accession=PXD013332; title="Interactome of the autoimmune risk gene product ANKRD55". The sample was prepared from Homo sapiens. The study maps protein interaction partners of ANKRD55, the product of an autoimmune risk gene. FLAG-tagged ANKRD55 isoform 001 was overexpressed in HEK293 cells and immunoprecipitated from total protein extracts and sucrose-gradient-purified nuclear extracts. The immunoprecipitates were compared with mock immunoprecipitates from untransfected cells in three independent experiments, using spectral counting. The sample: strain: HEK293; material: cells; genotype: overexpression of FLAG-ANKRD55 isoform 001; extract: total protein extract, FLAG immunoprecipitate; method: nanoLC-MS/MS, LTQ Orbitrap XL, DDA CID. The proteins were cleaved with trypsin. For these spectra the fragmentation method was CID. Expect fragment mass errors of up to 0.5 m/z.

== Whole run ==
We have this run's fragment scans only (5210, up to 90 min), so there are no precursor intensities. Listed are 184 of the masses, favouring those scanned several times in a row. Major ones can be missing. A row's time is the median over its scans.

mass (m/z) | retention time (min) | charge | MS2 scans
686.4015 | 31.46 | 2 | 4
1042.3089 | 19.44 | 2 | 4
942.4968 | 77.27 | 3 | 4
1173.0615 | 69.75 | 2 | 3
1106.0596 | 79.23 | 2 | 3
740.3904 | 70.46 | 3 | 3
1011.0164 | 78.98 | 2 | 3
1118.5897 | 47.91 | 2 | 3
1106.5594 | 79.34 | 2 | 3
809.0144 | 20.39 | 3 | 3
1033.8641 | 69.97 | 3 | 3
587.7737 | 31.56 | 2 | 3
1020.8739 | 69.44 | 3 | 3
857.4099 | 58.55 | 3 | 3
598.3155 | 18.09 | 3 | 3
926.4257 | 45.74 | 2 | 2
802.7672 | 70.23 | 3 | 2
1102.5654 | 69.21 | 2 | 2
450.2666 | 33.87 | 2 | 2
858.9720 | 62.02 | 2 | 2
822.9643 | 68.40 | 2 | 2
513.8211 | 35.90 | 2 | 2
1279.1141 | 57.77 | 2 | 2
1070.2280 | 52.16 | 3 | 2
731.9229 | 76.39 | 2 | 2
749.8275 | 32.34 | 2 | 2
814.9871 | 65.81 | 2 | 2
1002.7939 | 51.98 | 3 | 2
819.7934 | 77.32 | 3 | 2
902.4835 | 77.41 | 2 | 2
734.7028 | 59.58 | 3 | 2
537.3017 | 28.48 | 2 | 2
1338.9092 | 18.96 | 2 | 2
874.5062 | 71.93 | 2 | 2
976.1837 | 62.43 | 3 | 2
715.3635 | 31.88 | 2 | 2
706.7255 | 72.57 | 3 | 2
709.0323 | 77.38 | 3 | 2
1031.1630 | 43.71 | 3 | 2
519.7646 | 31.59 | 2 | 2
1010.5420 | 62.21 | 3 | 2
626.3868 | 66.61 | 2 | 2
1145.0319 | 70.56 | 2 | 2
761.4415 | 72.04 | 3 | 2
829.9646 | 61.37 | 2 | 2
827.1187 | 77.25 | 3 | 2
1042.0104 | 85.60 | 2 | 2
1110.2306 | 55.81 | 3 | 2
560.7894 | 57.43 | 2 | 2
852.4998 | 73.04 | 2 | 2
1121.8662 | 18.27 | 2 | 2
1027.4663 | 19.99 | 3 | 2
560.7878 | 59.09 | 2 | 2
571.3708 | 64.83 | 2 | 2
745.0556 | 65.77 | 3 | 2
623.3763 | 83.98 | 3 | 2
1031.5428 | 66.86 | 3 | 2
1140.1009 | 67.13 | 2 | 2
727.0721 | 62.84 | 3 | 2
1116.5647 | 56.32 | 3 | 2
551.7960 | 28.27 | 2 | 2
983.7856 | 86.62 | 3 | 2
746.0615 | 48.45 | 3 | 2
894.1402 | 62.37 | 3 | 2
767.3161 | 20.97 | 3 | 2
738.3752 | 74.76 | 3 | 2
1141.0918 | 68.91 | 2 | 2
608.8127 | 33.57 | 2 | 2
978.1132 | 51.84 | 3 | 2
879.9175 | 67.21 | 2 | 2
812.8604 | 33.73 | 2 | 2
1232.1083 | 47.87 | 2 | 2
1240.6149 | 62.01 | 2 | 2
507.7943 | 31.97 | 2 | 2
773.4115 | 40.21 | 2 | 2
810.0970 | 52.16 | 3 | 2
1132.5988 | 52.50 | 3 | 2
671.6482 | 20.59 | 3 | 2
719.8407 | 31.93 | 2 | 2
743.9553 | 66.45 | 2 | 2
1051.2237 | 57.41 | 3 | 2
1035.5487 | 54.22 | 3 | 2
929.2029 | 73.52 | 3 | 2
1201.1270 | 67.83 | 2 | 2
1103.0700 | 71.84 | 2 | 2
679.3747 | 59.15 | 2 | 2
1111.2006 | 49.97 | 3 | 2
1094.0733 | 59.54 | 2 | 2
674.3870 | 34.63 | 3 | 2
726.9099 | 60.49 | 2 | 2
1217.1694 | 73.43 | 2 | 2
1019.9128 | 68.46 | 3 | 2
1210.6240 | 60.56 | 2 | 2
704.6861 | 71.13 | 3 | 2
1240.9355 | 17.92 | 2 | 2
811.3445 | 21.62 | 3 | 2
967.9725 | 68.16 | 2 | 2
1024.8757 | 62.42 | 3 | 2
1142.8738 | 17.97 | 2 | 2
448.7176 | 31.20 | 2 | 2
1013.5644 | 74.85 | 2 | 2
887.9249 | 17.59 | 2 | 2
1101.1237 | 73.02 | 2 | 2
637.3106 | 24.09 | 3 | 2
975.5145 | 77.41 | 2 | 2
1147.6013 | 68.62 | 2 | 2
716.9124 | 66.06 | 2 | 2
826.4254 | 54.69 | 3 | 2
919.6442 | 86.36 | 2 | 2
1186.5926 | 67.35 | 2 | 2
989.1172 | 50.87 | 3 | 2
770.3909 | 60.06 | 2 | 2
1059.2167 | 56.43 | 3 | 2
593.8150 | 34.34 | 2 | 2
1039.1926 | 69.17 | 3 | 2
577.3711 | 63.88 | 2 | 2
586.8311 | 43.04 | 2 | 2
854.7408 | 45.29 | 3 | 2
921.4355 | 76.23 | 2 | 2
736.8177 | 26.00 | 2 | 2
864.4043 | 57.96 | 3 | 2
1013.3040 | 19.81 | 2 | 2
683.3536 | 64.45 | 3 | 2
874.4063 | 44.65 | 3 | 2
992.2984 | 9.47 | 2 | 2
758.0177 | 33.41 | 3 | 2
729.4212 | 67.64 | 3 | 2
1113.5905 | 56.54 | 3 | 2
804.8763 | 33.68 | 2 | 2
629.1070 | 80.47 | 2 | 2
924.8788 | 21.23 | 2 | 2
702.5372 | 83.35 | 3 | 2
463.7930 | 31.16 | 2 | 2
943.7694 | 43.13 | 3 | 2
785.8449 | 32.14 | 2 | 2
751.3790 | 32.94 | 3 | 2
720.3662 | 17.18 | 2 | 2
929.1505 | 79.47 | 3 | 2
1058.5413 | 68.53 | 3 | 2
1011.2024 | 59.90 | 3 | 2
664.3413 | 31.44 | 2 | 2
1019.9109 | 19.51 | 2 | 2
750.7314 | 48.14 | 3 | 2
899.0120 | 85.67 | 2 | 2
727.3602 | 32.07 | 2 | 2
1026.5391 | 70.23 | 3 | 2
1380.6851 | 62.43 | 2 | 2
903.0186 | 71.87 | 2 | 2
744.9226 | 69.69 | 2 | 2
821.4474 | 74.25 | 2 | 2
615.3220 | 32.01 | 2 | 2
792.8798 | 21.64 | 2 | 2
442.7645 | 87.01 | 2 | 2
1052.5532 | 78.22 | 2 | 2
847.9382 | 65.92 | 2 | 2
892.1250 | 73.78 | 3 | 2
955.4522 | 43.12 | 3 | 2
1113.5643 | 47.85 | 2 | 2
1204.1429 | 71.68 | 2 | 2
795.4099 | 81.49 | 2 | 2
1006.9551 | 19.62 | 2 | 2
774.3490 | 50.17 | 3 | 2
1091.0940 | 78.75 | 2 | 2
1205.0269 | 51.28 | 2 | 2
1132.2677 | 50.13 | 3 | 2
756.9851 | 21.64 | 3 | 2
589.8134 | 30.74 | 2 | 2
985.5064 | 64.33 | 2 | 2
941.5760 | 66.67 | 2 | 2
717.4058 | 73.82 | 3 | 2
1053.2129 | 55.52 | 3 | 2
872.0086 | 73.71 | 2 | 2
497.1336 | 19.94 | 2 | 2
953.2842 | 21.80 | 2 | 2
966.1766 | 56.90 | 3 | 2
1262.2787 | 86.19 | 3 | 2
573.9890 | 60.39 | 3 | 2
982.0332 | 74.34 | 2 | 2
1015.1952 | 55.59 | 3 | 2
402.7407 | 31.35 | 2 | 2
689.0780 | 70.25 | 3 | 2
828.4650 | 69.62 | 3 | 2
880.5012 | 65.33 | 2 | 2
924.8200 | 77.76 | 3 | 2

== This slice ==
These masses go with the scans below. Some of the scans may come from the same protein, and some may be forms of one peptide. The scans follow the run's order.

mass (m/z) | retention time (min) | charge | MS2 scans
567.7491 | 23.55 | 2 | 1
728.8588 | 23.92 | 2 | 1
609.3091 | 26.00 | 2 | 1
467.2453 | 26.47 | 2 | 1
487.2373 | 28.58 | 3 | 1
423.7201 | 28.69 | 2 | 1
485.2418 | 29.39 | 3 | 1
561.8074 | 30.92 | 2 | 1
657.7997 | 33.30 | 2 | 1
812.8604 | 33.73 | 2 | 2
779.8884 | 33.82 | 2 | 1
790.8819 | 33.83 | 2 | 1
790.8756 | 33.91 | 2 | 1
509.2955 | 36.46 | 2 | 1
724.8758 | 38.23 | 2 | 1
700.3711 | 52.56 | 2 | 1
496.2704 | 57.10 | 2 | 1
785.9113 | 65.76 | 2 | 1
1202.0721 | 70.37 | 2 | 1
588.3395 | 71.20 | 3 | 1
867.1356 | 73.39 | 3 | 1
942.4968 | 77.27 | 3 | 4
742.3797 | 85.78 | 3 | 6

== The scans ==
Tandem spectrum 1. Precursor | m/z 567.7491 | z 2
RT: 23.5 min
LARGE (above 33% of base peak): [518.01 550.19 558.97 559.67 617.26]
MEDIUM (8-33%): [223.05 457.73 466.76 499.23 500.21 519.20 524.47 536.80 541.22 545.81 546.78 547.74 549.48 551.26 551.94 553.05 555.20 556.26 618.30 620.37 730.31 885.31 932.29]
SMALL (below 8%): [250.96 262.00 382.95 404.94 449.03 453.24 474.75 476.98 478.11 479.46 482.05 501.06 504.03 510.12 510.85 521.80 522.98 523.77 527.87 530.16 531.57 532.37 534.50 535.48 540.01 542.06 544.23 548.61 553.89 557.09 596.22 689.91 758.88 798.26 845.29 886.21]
Assigned peaks: y5 617.26; y6 730.31; y8 932.29; y8^2+ 466.76; b4 404.94; b5 518.01; b5-18 500.21; precursor-18^2+ 558.97; precursor-17^2+ 559.67; b5-18 13C 501.06; b5 13C 519.20; y5 13C 618.30
Peptide call: DSSDLPEESR, probability 0.99
From: Intraflagellar transport protein 140 homolog (IFT140, Q96RY7)

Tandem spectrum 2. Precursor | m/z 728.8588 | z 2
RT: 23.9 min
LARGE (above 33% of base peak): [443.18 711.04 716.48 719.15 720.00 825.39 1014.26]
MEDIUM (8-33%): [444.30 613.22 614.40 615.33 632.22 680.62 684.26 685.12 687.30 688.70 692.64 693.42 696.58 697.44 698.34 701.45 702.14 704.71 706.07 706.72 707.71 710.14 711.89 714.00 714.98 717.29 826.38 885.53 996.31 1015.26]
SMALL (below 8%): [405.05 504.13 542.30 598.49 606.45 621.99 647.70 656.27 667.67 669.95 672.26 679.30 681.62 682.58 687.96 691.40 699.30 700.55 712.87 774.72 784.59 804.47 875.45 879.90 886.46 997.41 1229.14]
Assigned peaks: y4 443.18; y5 542.30; y6 613.22; y8 825.39; y12^2+ 679.30; b4 504.13; b5 632.22; b9 1014.26; b5-18 614.40; b9-18 996.31; b5-17 or y11^2+ 615.33; precursor-18^2+ 720.00; y4 13C 444.30; b9 13C 1015.26
Peptide call: VQM(ox)EQPDAVPAQK, probability 0.99
From: Tetratricopeptide repeat protein 21B (TTC21B, Q7Z4L5)

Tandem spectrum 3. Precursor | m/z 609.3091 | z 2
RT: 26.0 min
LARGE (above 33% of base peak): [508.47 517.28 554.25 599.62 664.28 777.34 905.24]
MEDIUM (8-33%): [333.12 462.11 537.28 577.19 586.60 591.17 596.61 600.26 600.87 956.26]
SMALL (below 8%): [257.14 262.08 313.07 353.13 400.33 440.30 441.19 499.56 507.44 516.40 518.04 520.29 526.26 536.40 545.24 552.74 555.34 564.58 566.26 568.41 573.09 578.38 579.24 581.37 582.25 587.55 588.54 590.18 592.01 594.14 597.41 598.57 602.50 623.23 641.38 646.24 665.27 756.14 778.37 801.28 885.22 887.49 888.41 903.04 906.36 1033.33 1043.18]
Assigned peaks: y2 262.08; y3 333.12; y4 462.11; y5 577.19; y6 664.28; y7 777.34; y8 905.24; y9 1033.33; y9^2+ 517.28; y10^2+ 552.74; b3 313.07; b4 441.19; b5 554.25; b6 641.38; b9 956.26; y6-18 646.24; y8-17 888.41; b5-17 537.28; b6-18 623.23; a5 526.26; precursor-18^2+ 600.26; b5 13C 555.34; y5 13C 578.38; y6 13C 665.27; y7 13C 778.37; y8 13C 906.36
Peptide call: LAQQISDEASR, probability 0.99
From: Ubiquitin carboxyl-terminal hydrolase 9X (USP9X, Q93008)

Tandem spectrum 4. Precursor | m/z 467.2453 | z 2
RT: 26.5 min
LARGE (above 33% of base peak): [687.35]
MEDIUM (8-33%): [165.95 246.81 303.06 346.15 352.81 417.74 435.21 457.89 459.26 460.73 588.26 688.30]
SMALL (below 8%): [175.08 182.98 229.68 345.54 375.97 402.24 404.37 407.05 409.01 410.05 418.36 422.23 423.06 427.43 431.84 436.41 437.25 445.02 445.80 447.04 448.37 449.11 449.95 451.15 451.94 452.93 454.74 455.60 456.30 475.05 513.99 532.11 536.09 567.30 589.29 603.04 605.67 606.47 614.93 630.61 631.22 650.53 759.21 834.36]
Assigned peaks: y3 303.06; y5 459.26; y6 588.26; y7 687.35; y8 834.36; y8^2+ 417.74; b3 346.15; b4 475.05; b6 631.22; b7 688.30; y6 13C 589.29
Peptide call: VM(ox)VEGVGAR, probability 0.99
From: E3 ubiquitin-protein ligase MIB1 (MIB1, Q86YT6)

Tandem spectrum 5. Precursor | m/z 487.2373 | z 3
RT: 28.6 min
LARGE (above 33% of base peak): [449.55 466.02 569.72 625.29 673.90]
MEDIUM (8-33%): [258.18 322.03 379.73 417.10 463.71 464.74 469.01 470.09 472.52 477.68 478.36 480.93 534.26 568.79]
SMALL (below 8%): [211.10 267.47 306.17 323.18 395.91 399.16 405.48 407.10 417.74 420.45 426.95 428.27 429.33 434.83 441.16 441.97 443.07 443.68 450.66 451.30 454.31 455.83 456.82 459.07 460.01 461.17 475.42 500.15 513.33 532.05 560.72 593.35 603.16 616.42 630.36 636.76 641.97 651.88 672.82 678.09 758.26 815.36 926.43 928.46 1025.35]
Assigned peaks: y2 322.03; y4 534.26; y8 928.46; y9^2+ 500.15; y10^2+ 568.79; y11^2+ 625.29; y12^2+ 673.90; y12^3+ 449.55; b2 211.10; b9 926.43; b9^2+ 463.71; b11^2+ 569.72; b3-18 306.17
Peptide call: LPLHAATAEPDM(ox)R with a sodium ion in place of a proton (+21.982 Da) (unlocalised), probability 0.90
From: Ankyrin repeat domain-containing protein 55 (ANKRD55, Q3KP44)

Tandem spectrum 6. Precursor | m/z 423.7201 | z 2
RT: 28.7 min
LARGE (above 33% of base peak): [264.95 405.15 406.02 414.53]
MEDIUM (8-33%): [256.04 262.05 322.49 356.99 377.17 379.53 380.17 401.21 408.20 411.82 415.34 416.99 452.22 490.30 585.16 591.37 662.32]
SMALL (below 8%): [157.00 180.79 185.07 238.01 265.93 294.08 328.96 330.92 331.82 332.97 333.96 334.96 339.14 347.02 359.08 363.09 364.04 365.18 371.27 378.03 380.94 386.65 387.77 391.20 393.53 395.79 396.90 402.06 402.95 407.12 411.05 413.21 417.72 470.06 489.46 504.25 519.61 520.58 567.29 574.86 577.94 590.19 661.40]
Assigned peaks: y2 262.05; y4 490.30; b3 356.99; b5 585.16; y1-18 157.00; b3-18 339.14; precursor-18^2+ 414.53
Peptide call: EVQEVSR, probability 0.30
From: Golgi integral membrane protein 4 (GOLIM4, O00461), if the peptide is right

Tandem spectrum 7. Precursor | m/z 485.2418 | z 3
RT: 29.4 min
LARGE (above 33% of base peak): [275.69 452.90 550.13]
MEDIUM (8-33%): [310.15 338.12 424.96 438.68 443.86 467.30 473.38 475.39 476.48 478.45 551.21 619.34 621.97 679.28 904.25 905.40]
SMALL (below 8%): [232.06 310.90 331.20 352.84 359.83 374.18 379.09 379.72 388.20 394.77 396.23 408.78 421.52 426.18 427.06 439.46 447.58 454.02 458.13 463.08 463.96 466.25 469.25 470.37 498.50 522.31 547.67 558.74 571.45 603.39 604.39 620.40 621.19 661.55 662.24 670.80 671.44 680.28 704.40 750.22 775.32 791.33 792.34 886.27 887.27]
Assigned peaks: y5 679.28; b7 775.32; y7^2+ or y11-18^3+ 424.96; y5 13C 680.28
Peptide call: YQESPGIQM(ox)KTR, probability 0.98
From: Probable ATP-dependent RNA helicase DDX20 (DDX20, Q9UHI6)

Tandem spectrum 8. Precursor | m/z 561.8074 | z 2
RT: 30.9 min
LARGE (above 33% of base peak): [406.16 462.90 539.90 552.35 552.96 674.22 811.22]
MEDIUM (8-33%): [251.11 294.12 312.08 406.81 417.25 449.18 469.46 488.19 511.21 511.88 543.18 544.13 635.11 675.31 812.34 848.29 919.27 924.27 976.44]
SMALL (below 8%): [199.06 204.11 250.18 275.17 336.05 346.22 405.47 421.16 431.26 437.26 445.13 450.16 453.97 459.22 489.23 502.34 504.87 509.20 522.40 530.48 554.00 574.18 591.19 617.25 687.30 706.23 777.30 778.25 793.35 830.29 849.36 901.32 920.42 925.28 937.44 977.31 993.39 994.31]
Assigned peaks: y2 204.11; y3 275.17; y4 346.22; y5 417.25; y6 488.19; y7 674.22; y8 811.22; y8^2+ 406.16; y9 924.27; y9^2+ 462.90; y10^2+ 511.21; b2 199.06; b3 312.08; b4 449.18; b5 635.11; b6 706.23; b7 777.30; b8 848.29; b9 919.27; b10 976.44; b3-18 294.12; b5-18 617.25; b8-18 830.29; b9-18 901.32; a4 421.16; precursor-18^2+ 552.96; b4 13C 450.16; y6 13C 489.23; y7 13C 675.31; b7 13C 778.25; y8 13C 812.34; b8 13C 849.36; b9 13C 920.42; y9 13C 925.28; b10 13C 977.31
Peptide call: TPLHWAAAAGK, probability 0.99
From: Ankyrin repeat domain-containing protein 55 (ANKRD55, Q3KP44)

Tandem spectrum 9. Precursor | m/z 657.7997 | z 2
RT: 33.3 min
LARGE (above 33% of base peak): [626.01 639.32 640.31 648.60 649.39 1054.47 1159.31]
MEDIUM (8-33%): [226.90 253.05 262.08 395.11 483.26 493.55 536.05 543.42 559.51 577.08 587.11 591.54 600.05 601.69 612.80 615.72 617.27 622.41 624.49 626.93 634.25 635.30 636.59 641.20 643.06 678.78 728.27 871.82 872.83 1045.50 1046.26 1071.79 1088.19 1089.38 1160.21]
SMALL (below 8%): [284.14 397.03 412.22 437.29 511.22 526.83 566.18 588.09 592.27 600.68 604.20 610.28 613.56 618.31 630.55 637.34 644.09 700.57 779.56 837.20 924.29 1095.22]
Assigned peaks: y5 587.11; y7 837.20; y8 924.29; y10^2+ 600.05; b6 728.27; b9 1088.19; b10 1159.31; y2 or b2-17 226.90; precursor-18^2+ 648.60; y5 13C 588.09; b9 13C 1089.38; b10 13C 1160.21
Peptide call: DQM(ox)SHLFNVAH, probability 0.99
From: Multifunctional protein CAD (CAD, P27708)

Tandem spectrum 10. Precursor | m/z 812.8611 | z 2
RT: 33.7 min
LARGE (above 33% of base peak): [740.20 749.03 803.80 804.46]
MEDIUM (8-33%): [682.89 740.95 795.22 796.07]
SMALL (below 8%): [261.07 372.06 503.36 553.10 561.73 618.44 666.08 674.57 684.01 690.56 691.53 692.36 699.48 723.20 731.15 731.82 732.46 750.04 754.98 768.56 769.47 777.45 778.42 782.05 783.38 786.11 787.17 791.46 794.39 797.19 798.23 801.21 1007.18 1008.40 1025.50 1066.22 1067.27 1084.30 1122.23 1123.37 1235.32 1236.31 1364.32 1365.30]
Assigned peaks: y4 503.36; y12^2+ 749.03; b9 1122.23; b10 1235.32; precursor-18^2+ 803.80; b9 13C 1123.37; b10 13C 1236.31
Peptide call: KDDEENYLDLFSH, probability 0.98
From: KH domain-containing, RNA-binding, signal transduction-associated protein 1 (KHDRBS1, Q07666)

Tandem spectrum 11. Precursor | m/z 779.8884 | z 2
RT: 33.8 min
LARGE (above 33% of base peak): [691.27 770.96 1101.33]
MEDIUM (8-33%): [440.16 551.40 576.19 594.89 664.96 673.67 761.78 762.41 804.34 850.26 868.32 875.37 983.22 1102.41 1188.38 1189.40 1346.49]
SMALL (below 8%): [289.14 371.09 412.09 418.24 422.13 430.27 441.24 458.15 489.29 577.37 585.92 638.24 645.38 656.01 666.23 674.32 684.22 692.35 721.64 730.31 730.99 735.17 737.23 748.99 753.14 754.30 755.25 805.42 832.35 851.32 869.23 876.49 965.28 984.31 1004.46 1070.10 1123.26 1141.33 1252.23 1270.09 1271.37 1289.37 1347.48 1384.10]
Assigned peaks: y2 289.14; y3 418.24; y4 489.29; y5 576.19; y6 691.27; y7 804.34; y8 875.37; y9 1004.46; y10 1101.33; y10^2+ 551.40; y11 1188.38; y11^2+ 594.89; y12 1289.37; y12^2+ 645.38; y13 1346.49; y13^2+ 673.67; y14^2+ 730.31; b4 371.09; b5 458.15; b7 684.22; b8 755.25; b9 868.32; b10 983.22; b12 1141.33; y13-18^2+ 664.96; b5-18 440.16; b7-18 666.23; b8-18 737.23; b9-18 850.26; precursor-18^2+ 770.96; b5-18 13C 441.24; y5 13C 577.37; y6 13C 692.35; y7 13C 805.42; b9-18 13C 851.32; b9 13C 869.23; y8 13C 876.49; b10 13C 984.31; y10 13C 1102.41; y11 13C 1189.40; y13 13C 1347.48
Peptide call: VLGTSPEAIDSAENR, probability 0.99
From: Multifunctional protein CAD (CAD, P27708)

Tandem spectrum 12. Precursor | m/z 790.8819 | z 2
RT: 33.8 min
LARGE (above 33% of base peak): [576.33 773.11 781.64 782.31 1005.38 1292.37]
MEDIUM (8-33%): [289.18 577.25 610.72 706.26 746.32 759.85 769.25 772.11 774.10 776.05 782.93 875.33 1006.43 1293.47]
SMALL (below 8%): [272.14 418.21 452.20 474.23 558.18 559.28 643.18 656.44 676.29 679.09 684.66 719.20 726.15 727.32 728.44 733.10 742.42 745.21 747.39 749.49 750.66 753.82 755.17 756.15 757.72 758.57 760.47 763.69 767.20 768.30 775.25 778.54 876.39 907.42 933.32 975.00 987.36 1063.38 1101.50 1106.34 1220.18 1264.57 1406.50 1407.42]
Assigned peaks: -
Peptide call: unidentified

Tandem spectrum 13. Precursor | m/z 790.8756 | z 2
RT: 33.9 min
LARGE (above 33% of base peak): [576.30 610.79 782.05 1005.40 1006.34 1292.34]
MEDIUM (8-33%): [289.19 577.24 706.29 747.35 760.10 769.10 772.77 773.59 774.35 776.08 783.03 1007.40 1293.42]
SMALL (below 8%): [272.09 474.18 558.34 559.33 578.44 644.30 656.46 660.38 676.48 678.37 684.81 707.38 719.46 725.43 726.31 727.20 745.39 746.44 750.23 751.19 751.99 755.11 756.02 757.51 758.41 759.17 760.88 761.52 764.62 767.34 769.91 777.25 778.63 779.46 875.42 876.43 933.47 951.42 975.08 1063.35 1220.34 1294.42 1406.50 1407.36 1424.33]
Against scan 11, the neutral mass is about 21.97 Da heavier. The peaks in common include scan 11's y2, y5 and y8. Shifted by that mass, divided by the ion's charge: that scan's b7 to 706.29, b10 to 1005.40, y12^2+ to 656.46, y13^2+ to 684.81.
Assigned peaks: y2 289.19; y5 576.30; y8 875.42; y12^2+ 656.46; y13^2+ 684.81; b7 706.29; b10 1005.40; b13 1292.34; b14 1406.50; y2-17 272.09; y5-18 558.34; y5-17 559.33; a7 678.37; precursor-18^2+ 782.05; y5 13C 577.24; b7 13C 707.38; y8 13C 876.43; b10 13C 1006.34; b13 13C 1293.42; b14 13C 1407.36
Peptide call: VLGTSPEAIDSAENR plus a sodium ion in place of a proton (+21.982 Da), site not determined, probability 0.90
From: Multifunctional protein CAD (CAD, P27708)

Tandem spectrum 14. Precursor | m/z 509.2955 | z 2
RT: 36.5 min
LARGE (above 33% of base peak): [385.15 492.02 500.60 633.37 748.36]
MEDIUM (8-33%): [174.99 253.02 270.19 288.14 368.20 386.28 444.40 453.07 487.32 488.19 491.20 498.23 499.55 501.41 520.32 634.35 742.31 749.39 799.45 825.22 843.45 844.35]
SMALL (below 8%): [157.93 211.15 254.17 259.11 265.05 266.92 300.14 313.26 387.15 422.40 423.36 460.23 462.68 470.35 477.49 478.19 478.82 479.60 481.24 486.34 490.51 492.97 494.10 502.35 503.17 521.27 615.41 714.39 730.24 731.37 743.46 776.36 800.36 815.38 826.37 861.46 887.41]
Assigned peaks: y1 174.99; y4 520.32; y5 633.37; y6 748.36; y7^2+ 453.07; b2 270.19; b3 385.15; b4 498.23; b6 742.31; b7 843.45; y2-17 259.11; y4-17 503.17; y5-18 615.41; y7-17 887.41; b2-17 253.02; b3-17 368.20; b4-17 481.24; a6 714.39; precursor-18^2+ 500.60; b3 13C 386.28; y4 13C 521.27; y5 13C 634.35; b6 13C 743.46; y6 13C 749.39; b7 13C 844.35
Peptide call: IRDLPFTR, probability 0.99
From: Ankyrin repeat domain-containing protein 55 (ANKRD55, Q3KP44)

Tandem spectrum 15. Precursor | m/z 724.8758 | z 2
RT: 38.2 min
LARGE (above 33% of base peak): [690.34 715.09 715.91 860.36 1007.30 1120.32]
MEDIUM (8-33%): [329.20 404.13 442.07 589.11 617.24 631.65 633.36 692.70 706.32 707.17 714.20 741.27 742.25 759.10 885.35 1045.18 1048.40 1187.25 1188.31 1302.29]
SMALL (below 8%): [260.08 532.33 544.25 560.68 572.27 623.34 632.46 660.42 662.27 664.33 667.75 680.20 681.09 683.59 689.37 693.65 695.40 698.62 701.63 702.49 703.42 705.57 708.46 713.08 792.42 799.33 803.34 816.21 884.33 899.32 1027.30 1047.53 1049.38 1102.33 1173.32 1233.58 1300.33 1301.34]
Assigned peaks: y4 404.13; y6 633.36; y7 690.34; y8 803.34; y9 860.36; y10 1007.30; y11 1120.32; y11^2+ 560.68; y12 1233.58; y12^2+ 617.24; y13^2+ 667.75; b3 329.20; b4 442.07; b5 589.11; b7 759.10; b8 816.21; b10 1045.18; b12 1173.32; b13 1302.29; b5-17 572.27; b7-18 741.27; b8-17 799.33; b9-18 899.32; b10-18 1027.30; precursor-18^2+ 715.91
Peptide call: NTLIM(ox)GLGTQGAEK, probability 0.99
From: E3 ubiquitin-protein ligase MIB1 (MIB1, Q86YT6)

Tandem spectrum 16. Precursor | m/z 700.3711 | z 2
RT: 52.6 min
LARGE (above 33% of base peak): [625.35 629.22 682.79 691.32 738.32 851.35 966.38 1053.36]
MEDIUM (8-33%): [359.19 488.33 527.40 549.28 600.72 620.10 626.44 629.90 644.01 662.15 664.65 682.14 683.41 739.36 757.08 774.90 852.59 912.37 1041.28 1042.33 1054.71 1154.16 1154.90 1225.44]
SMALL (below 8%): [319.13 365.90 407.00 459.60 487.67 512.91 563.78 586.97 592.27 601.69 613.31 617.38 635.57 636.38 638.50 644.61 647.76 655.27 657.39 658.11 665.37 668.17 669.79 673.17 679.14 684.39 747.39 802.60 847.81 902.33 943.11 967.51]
Assigned peaks: y3 359.19; y4 488.33; y5 625.35; y6 738.32; y7 851.35; y8 966.38; y9 1053.36; y9^2+ 527.40; y10^2+ 600.72; y11^2+ 629.22; y12^2+ 664.65; b6 549.28; b7 662.15; b9 912.37; b10 1041.28; b12 1225.44; b7-18 644.01; b8-18 757.08; a4 319.13; precursor-18^2+ 691.32; y5 13C 626.44; y6 13C 739.36; y8 13C 967.51; b10 13C 1042.33
Peptide call: AAGFSDIIHELAR, probability 0.99
From: Ankyrin repeat domain-containing protein 55 (ANKRD55, Q3KP44)

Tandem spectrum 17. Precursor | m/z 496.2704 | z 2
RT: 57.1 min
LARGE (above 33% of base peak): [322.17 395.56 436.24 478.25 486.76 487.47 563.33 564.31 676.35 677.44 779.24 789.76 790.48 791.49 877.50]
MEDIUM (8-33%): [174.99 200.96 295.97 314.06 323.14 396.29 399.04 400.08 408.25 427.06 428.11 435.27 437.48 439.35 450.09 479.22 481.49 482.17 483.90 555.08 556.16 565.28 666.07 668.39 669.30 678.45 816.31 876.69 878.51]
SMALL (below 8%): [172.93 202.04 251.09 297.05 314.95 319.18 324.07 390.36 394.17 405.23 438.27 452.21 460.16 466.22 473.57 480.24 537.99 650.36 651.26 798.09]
Assigned peaks: y4 427.06; y5 564.31; y7 779.24; y7^2+ 390.36; b4 428.11; b7^2+ 408.25; a6 650.36; b3-18 or y3-18 295.97; y3 or b3 314.06; precursor-18^2+ 487.47
Peptide call: VLTNHIHTG, probability 0.85; ISLIQDM(ox)R, probability 0.05
The evidence is split between these peptides.
From: Protein arginine N-methyltransferase 5 (PRMT5, O14744)

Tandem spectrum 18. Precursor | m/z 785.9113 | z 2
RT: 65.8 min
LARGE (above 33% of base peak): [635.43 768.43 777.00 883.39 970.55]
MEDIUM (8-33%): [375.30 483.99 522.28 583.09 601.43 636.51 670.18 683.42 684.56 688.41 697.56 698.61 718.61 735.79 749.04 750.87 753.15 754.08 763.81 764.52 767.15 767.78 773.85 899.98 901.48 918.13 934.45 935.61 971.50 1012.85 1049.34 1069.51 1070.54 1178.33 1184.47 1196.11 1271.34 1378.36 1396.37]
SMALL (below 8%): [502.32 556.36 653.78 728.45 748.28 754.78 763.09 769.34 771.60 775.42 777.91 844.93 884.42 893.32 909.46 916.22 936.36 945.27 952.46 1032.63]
Assigned peaks: y3 375.30; y4 522.28; y5 635.43; y7 883.39; y8 970.55; y9 1069.51; y10 1184.47; y11 1271.34; b5 502.32; b6 601.43; b7 688.41; b9 936.36; b10 1049.34; y8-18 952.46; b5-18 483.99; b7-18 670.18; precursor-18^2+ 777.00; y5 13C 636.51; y7 13C 884.42; y8 13C 971.50; y9 13C 1070.54
Peptide call: VSLSDVSTFLM(ox)SLR, probability 0.99
From: tRNA (guanosine(18)-2'-O)-methyltransferase TARBP1 (TARBP1, Q13395)

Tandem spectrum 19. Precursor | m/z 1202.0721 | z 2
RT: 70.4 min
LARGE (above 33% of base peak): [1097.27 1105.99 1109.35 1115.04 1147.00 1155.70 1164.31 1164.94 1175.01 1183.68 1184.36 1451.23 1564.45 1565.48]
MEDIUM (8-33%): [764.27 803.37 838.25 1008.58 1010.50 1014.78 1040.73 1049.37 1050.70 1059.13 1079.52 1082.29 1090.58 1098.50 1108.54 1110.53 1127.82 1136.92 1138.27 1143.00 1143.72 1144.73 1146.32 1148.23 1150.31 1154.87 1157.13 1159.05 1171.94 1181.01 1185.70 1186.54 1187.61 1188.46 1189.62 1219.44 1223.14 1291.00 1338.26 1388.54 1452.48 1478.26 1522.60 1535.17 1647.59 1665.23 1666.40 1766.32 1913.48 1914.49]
Assigned peaks: y14 1522.60; b9 1109.35; b10 1223.14; b11 1338.26; b12 1451.23; b13 1564.45; b16 1913.48; b19^2+ 1115.04; b20^2+ 1164.31; b14-18 1647.59; b9 13C 1110.53; b13 13C 1565.48; b16 13C 1914.49
Peptide call: YREEDTSEVNDIITTFDSIVG, probability 0.99
From: Ankyrin repeat domain-containing protein 55 (ANKRD55, Q3KP44)

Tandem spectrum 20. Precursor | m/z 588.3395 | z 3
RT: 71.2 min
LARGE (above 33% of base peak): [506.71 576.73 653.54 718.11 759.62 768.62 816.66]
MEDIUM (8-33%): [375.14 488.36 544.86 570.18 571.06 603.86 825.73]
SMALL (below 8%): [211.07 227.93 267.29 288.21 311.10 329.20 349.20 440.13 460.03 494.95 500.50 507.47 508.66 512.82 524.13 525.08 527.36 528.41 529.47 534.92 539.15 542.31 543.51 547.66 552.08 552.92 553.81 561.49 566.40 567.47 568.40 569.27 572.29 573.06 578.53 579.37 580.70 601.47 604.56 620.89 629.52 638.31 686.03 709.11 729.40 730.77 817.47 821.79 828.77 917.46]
Assigned peaks: -
Peptide call: no peptide assigned

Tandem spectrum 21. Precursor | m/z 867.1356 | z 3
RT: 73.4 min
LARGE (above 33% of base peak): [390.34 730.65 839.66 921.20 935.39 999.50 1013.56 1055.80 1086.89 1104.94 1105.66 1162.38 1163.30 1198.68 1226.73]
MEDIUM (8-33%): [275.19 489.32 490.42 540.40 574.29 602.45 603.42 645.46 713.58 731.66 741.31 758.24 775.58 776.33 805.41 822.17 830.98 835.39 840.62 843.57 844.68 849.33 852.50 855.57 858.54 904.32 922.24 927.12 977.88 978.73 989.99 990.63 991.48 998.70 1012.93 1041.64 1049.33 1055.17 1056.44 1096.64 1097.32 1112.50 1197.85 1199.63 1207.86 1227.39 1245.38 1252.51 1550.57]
Assigned peaks: y3 275.19; y4 390.34; y5 489.32; y6 602.45; y7 730.65; y8 843.57; y9 990.63; y14^2+ 775.58; y15^2+ 839.66; y16^2+ 921.20; y17^2+ 977.88; y19^2+ 1086.89; b10^2+ 574.29; b14^2+ 805.41; b16^2+ 935.39; b17^2+ 999.50; b18^2+ 1056.44; b19^2+ 1105.66; b21^2+ 1198.68; b22^2+ 1227.39; b19-18^2+ 1096.64; y6 13C 603.42; y7 13C 731.66
Peptide call: LAN(deam)QFAIYKPVTDFFLQLVDAGK, probability 0.30; LANQ(deam)FAIYKPVTDFFLQLVDAGK, probability 0.15
The site of the modification is ambiguous.
From: Leucine-rich PPR motif-containing protein, mitochondrial (LRPPRC, P42704), if the peptide is right

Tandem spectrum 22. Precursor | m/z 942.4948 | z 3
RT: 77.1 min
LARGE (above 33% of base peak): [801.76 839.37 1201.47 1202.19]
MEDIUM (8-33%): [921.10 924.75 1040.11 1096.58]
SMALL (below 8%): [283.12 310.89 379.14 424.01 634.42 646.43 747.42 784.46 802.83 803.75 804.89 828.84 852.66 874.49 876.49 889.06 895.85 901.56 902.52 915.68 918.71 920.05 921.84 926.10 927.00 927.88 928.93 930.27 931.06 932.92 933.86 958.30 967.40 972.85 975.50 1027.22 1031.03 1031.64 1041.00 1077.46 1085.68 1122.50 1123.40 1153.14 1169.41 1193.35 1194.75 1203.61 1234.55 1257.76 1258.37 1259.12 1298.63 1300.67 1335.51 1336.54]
Assigned peaks: y14^2+ 852.66; y17^2+ 1040.11; y18^2+ 1096.58; y19^2+ 1153.14; y20^3+ 801.76; y21^2+ 1258.37; y21^3+ 839.37; b2 310.89; b3 424.01; b6 747.42; b7 876.49; y17-18^2+ 1031.03; a2 283.12
Peptide call: YFLPIIEM(ox)VPQFLENLTDEELKK, probability 0.99
From: Ubiquitin carboxyl-terminal hydrolase 9X (USP9X, Q93008)

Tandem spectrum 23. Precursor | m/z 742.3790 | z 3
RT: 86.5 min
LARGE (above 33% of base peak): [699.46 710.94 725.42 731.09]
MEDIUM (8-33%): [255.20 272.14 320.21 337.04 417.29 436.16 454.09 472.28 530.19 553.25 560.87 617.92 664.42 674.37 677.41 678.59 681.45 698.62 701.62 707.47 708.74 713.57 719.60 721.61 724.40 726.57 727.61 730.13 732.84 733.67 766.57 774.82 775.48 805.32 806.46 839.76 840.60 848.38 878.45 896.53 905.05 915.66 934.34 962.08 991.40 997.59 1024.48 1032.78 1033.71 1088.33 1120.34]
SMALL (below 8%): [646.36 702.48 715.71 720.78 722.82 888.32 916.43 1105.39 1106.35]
Assigned peaks: y10 934.34; y12^2+ 553.25; y18^2+ 905.05; b4 417.29; b12^2+ 646.36; b19^2+ 962.08
Peptide call: VIM(ox)GEEVEPVGLMTGSGVVGVK + a sodium ion in place of a proton (+21.982 Da) (site open), probability 0.35
From: Multifunctional protein CAD (CAD, P27708), if the peptide is right

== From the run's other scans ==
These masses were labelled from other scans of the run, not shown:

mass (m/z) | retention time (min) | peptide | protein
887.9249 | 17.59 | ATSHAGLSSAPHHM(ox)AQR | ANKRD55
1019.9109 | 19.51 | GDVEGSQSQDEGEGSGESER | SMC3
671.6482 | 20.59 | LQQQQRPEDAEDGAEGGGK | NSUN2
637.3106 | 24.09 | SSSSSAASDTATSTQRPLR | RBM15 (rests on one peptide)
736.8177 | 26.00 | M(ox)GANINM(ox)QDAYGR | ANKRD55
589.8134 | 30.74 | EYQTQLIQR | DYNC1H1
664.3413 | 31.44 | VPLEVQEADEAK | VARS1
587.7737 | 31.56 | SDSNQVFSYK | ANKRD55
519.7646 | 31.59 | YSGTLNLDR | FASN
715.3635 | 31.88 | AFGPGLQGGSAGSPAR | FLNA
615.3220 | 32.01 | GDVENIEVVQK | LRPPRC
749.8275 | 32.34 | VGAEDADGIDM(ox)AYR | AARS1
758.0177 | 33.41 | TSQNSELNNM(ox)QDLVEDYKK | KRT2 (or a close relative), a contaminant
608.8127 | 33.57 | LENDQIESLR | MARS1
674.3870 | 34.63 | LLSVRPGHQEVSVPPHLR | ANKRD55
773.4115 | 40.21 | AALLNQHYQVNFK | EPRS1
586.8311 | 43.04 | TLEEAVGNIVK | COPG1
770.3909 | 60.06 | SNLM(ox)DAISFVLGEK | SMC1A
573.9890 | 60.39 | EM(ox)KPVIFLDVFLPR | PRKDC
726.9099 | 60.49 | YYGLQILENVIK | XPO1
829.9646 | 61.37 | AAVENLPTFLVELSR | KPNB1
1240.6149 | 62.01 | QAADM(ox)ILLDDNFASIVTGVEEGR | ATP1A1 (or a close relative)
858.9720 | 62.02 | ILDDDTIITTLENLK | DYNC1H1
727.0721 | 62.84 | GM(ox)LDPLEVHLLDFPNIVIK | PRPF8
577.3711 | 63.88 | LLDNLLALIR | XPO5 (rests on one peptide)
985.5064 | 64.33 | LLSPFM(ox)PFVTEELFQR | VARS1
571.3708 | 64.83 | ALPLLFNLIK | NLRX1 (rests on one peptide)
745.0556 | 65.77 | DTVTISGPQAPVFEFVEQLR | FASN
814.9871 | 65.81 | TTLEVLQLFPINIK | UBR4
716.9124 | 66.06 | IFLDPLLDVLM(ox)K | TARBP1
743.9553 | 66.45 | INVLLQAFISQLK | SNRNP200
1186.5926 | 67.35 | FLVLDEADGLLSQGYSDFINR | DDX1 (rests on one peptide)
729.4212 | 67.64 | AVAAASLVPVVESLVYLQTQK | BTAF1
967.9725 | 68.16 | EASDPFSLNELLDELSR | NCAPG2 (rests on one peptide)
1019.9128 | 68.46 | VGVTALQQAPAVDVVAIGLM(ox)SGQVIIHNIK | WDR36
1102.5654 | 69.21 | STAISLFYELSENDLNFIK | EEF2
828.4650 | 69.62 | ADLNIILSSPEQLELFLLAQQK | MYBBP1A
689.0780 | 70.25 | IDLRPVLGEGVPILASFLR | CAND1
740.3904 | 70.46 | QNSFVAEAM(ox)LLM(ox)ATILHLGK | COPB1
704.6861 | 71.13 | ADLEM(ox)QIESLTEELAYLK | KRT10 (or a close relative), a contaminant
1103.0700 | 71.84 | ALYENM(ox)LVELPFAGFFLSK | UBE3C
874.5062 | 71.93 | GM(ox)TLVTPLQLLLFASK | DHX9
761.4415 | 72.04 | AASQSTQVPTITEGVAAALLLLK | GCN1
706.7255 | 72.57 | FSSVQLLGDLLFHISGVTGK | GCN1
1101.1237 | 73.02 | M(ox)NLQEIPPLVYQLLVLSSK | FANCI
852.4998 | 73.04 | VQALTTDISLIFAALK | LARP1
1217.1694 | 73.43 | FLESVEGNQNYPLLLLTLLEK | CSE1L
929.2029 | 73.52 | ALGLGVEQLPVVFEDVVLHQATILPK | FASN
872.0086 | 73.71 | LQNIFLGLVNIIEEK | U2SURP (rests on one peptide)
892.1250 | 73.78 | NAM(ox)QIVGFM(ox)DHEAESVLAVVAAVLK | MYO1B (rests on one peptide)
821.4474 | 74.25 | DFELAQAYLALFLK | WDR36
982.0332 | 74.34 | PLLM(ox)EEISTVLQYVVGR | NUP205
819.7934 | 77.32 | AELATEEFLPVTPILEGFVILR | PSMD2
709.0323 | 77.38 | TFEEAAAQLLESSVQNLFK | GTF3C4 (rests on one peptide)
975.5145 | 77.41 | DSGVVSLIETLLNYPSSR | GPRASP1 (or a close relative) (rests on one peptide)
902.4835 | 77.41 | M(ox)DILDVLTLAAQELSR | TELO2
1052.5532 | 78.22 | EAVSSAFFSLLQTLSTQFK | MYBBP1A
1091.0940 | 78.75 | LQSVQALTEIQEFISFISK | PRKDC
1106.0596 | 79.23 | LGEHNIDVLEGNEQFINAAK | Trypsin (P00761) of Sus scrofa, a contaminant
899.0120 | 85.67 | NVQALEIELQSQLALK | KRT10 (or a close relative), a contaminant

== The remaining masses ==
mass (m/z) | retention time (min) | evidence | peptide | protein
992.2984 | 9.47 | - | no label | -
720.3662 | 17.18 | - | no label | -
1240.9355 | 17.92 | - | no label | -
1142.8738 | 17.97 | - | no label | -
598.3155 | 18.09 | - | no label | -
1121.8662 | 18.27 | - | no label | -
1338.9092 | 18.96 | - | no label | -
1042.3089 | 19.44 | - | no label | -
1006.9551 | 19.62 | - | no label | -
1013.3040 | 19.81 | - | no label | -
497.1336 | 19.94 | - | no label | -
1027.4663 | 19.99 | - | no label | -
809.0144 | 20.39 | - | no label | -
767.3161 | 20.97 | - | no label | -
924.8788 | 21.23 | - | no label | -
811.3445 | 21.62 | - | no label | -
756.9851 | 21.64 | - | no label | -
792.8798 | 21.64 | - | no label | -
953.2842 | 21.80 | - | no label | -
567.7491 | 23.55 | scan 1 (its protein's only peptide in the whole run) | DSSDLPEESR | IFT140 (rests on one peptide)
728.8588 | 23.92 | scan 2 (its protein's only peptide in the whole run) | VQM(ox)EQPDAVPAQK | TTC21B (rests on one peptide)
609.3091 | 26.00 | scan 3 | LAQQISDEASR | USP9X
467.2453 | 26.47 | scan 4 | VM(ox)VEGVGAR | MIB1
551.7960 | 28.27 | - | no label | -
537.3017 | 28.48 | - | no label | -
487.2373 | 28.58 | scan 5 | LPLHAATAEPDM(ox)R plus a sodium ion in place of a proton (+21.982 Da), site not determined | ANKRD55
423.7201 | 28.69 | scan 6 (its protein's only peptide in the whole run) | EVQEVSR (only a guess) | GOLIM4, if the peptide is right (rests on one peptide)
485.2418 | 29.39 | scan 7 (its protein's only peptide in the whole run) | YQESPGIQM(ox)KTR | DDX20 (rests on one peptide)
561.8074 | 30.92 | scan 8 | TPLHWAAAAGK | ANKRD55
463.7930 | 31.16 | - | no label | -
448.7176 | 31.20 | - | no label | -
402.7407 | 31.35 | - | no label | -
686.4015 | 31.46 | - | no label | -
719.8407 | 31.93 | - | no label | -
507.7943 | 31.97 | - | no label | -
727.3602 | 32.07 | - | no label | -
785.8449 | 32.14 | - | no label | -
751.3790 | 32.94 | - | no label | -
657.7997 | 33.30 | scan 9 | DQM(ox)SHLFNVAH | CAD
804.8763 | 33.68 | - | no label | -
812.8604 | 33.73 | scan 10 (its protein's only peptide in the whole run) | KDDEENYLDLFSH | KHDRBS1 (rests on one peptide)
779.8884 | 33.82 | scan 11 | VLGTSPEAIDSAENR | CAD
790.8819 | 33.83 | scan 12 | no label | -
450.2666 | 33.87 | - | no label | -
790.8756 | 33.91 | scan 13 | VLGTSPEAIDSAENR, carrying a sodium ion in place of a proton (+21.982 Da) at an undetermined site | CAD
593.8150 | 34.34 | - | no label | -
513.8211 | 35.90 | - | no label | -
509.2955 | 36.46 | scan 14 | IRDLPFTR | ANKRD55
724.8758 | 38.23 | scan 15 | NTLIM(ox)GLGTQGAEK | MIB1
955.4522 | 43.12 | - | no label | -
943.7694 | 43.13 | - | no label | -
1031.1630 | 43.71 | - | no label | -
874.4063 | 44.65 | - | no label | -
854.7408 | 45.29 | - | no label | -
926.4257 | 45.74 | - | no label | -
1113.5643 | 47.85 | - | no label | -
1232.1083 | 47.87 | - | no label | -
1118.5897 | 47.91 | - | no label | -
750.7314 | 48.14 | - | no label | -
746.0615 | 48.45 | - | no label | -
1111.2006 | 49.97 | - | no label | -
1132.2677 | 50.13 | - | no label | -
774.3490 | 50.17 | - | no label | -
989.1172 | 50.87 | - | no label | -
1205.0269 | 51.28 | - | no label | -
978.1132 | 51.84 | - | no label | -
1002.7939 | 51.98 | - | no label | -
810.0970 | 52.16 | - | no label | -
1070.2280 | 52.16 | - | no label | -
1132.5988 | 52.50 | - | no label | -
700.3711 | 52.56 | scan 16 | AAGFSDIIHELAR | ANKRD55
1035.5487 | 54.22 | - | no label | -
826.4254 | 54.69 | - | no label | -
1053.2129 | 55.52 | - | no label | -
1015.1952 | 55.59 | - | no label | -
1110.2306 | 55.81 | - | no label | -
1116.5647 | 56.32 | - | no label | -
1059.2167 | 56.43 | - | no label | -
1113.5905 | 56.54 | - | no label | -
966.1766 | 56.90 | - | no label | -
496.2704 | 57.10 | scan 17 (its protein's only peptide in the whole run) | VLTNHIHTG | PRMT5 (rests on one peptide)
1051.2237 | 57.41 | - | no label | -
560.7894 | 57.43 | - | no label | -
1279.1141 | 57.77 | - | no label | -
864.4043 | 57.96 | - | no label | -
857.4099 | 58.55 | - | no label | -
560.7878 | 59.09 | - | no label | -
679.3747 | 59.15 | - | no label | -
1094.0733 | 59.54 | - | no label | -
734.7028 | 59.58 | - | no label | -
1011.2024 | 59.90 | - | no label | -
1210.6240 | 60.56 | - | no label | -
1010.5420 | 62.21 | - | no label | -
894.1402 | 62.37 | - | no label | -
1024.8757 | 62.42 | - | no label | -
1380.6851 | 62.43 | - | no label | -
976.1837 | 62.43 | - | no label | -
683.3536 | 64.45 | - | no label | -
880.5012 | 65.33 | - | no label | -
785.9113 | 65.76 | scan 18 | VSLSDVSTFLM(ox)SLR | TARBP1
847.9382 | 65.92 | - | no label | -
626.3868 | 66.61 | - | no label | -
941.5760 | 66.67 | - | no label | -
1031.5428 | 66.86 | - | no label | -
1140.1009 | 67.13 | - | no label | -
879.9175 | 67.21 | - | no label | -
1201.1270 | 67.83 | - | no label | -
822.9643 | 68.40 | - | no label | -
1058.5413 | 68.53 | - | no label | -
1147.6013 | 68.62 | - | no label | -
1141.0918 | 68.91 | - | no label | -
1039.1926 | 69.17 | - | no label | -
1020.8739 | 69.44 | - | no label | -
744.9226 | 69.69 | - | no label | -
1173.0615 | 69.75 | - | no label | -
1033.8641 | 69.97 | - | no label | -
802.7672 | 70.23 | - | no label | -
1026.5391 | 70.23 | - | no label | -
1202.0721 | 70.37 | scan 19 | YREEDTSEVNDIITTFDSIVG | ANKRD55
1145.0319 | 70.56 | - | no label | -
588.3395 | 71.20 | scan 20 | no label | -
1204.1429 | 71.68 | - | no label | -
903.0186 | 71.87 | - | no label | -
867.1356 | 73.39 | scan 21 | LAN(deam)QFAIYKPVTDFFLQLVDAGK (only a guess) | LRPPRC, if the peptide is right
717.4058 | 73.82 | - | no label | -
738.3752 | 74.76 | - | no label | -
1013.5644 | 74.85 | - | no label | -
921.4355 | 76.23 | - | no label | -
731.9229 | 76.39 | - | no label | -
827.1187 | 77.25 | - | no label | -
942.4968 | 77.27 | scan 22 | YFLPIIEM(ox)VPQFLENLTDEELKK | USP9X
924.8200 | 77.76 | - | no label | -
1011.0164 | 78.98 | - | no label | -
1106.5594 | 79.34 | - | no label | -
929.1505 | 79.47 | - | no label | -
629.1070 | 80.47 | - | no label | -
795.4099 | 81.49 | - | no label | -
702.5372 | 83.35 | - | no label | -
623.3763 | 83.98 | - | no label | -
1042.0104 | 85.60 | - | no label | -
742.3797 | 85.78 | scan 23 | VIM(ox)GEEVEPVGLMTGSGVVGVK + a sodium ion in place of a proton (+21.982 Da) (site open) (only a guess) | CAD, if the peptide is right
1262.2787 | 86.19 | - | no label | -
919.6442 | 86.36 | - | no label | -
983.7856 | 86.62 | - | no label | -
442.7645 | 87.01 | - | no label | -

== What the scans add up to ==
- Scans 3 and 22: 2 peptides of Ubiquitin carboxyl-terminal hydrolase 9X (USP9X, Q93008). These scans cover residues 274-296 and 1221-1231 of its 2554 residues.
- Scans 4 and 15: 2 peptides of E3 ubiquitin-protein ligase MIB1 (MIB1, Q86YT6). These scans cover residues 9-17 and 736-749 of its 1006 residues.
- Scans 5, 8, 14, 16 and 19: 5 peptides of Ankyrin repeat domain-containing protein 55 (ANKRD55, Q3KP44). These scans cover residues 129-141, 240-252, 267-277, 370-390 and 557-564 of its 614 residues.
- Scans 9, 11 and 13: 2 peptides of Multifunctional protein CAD (CAD, P27708). These scans cover residues 1034-1048 and 1935-1945 of its 2225 residues. Scan 23 may belong here too.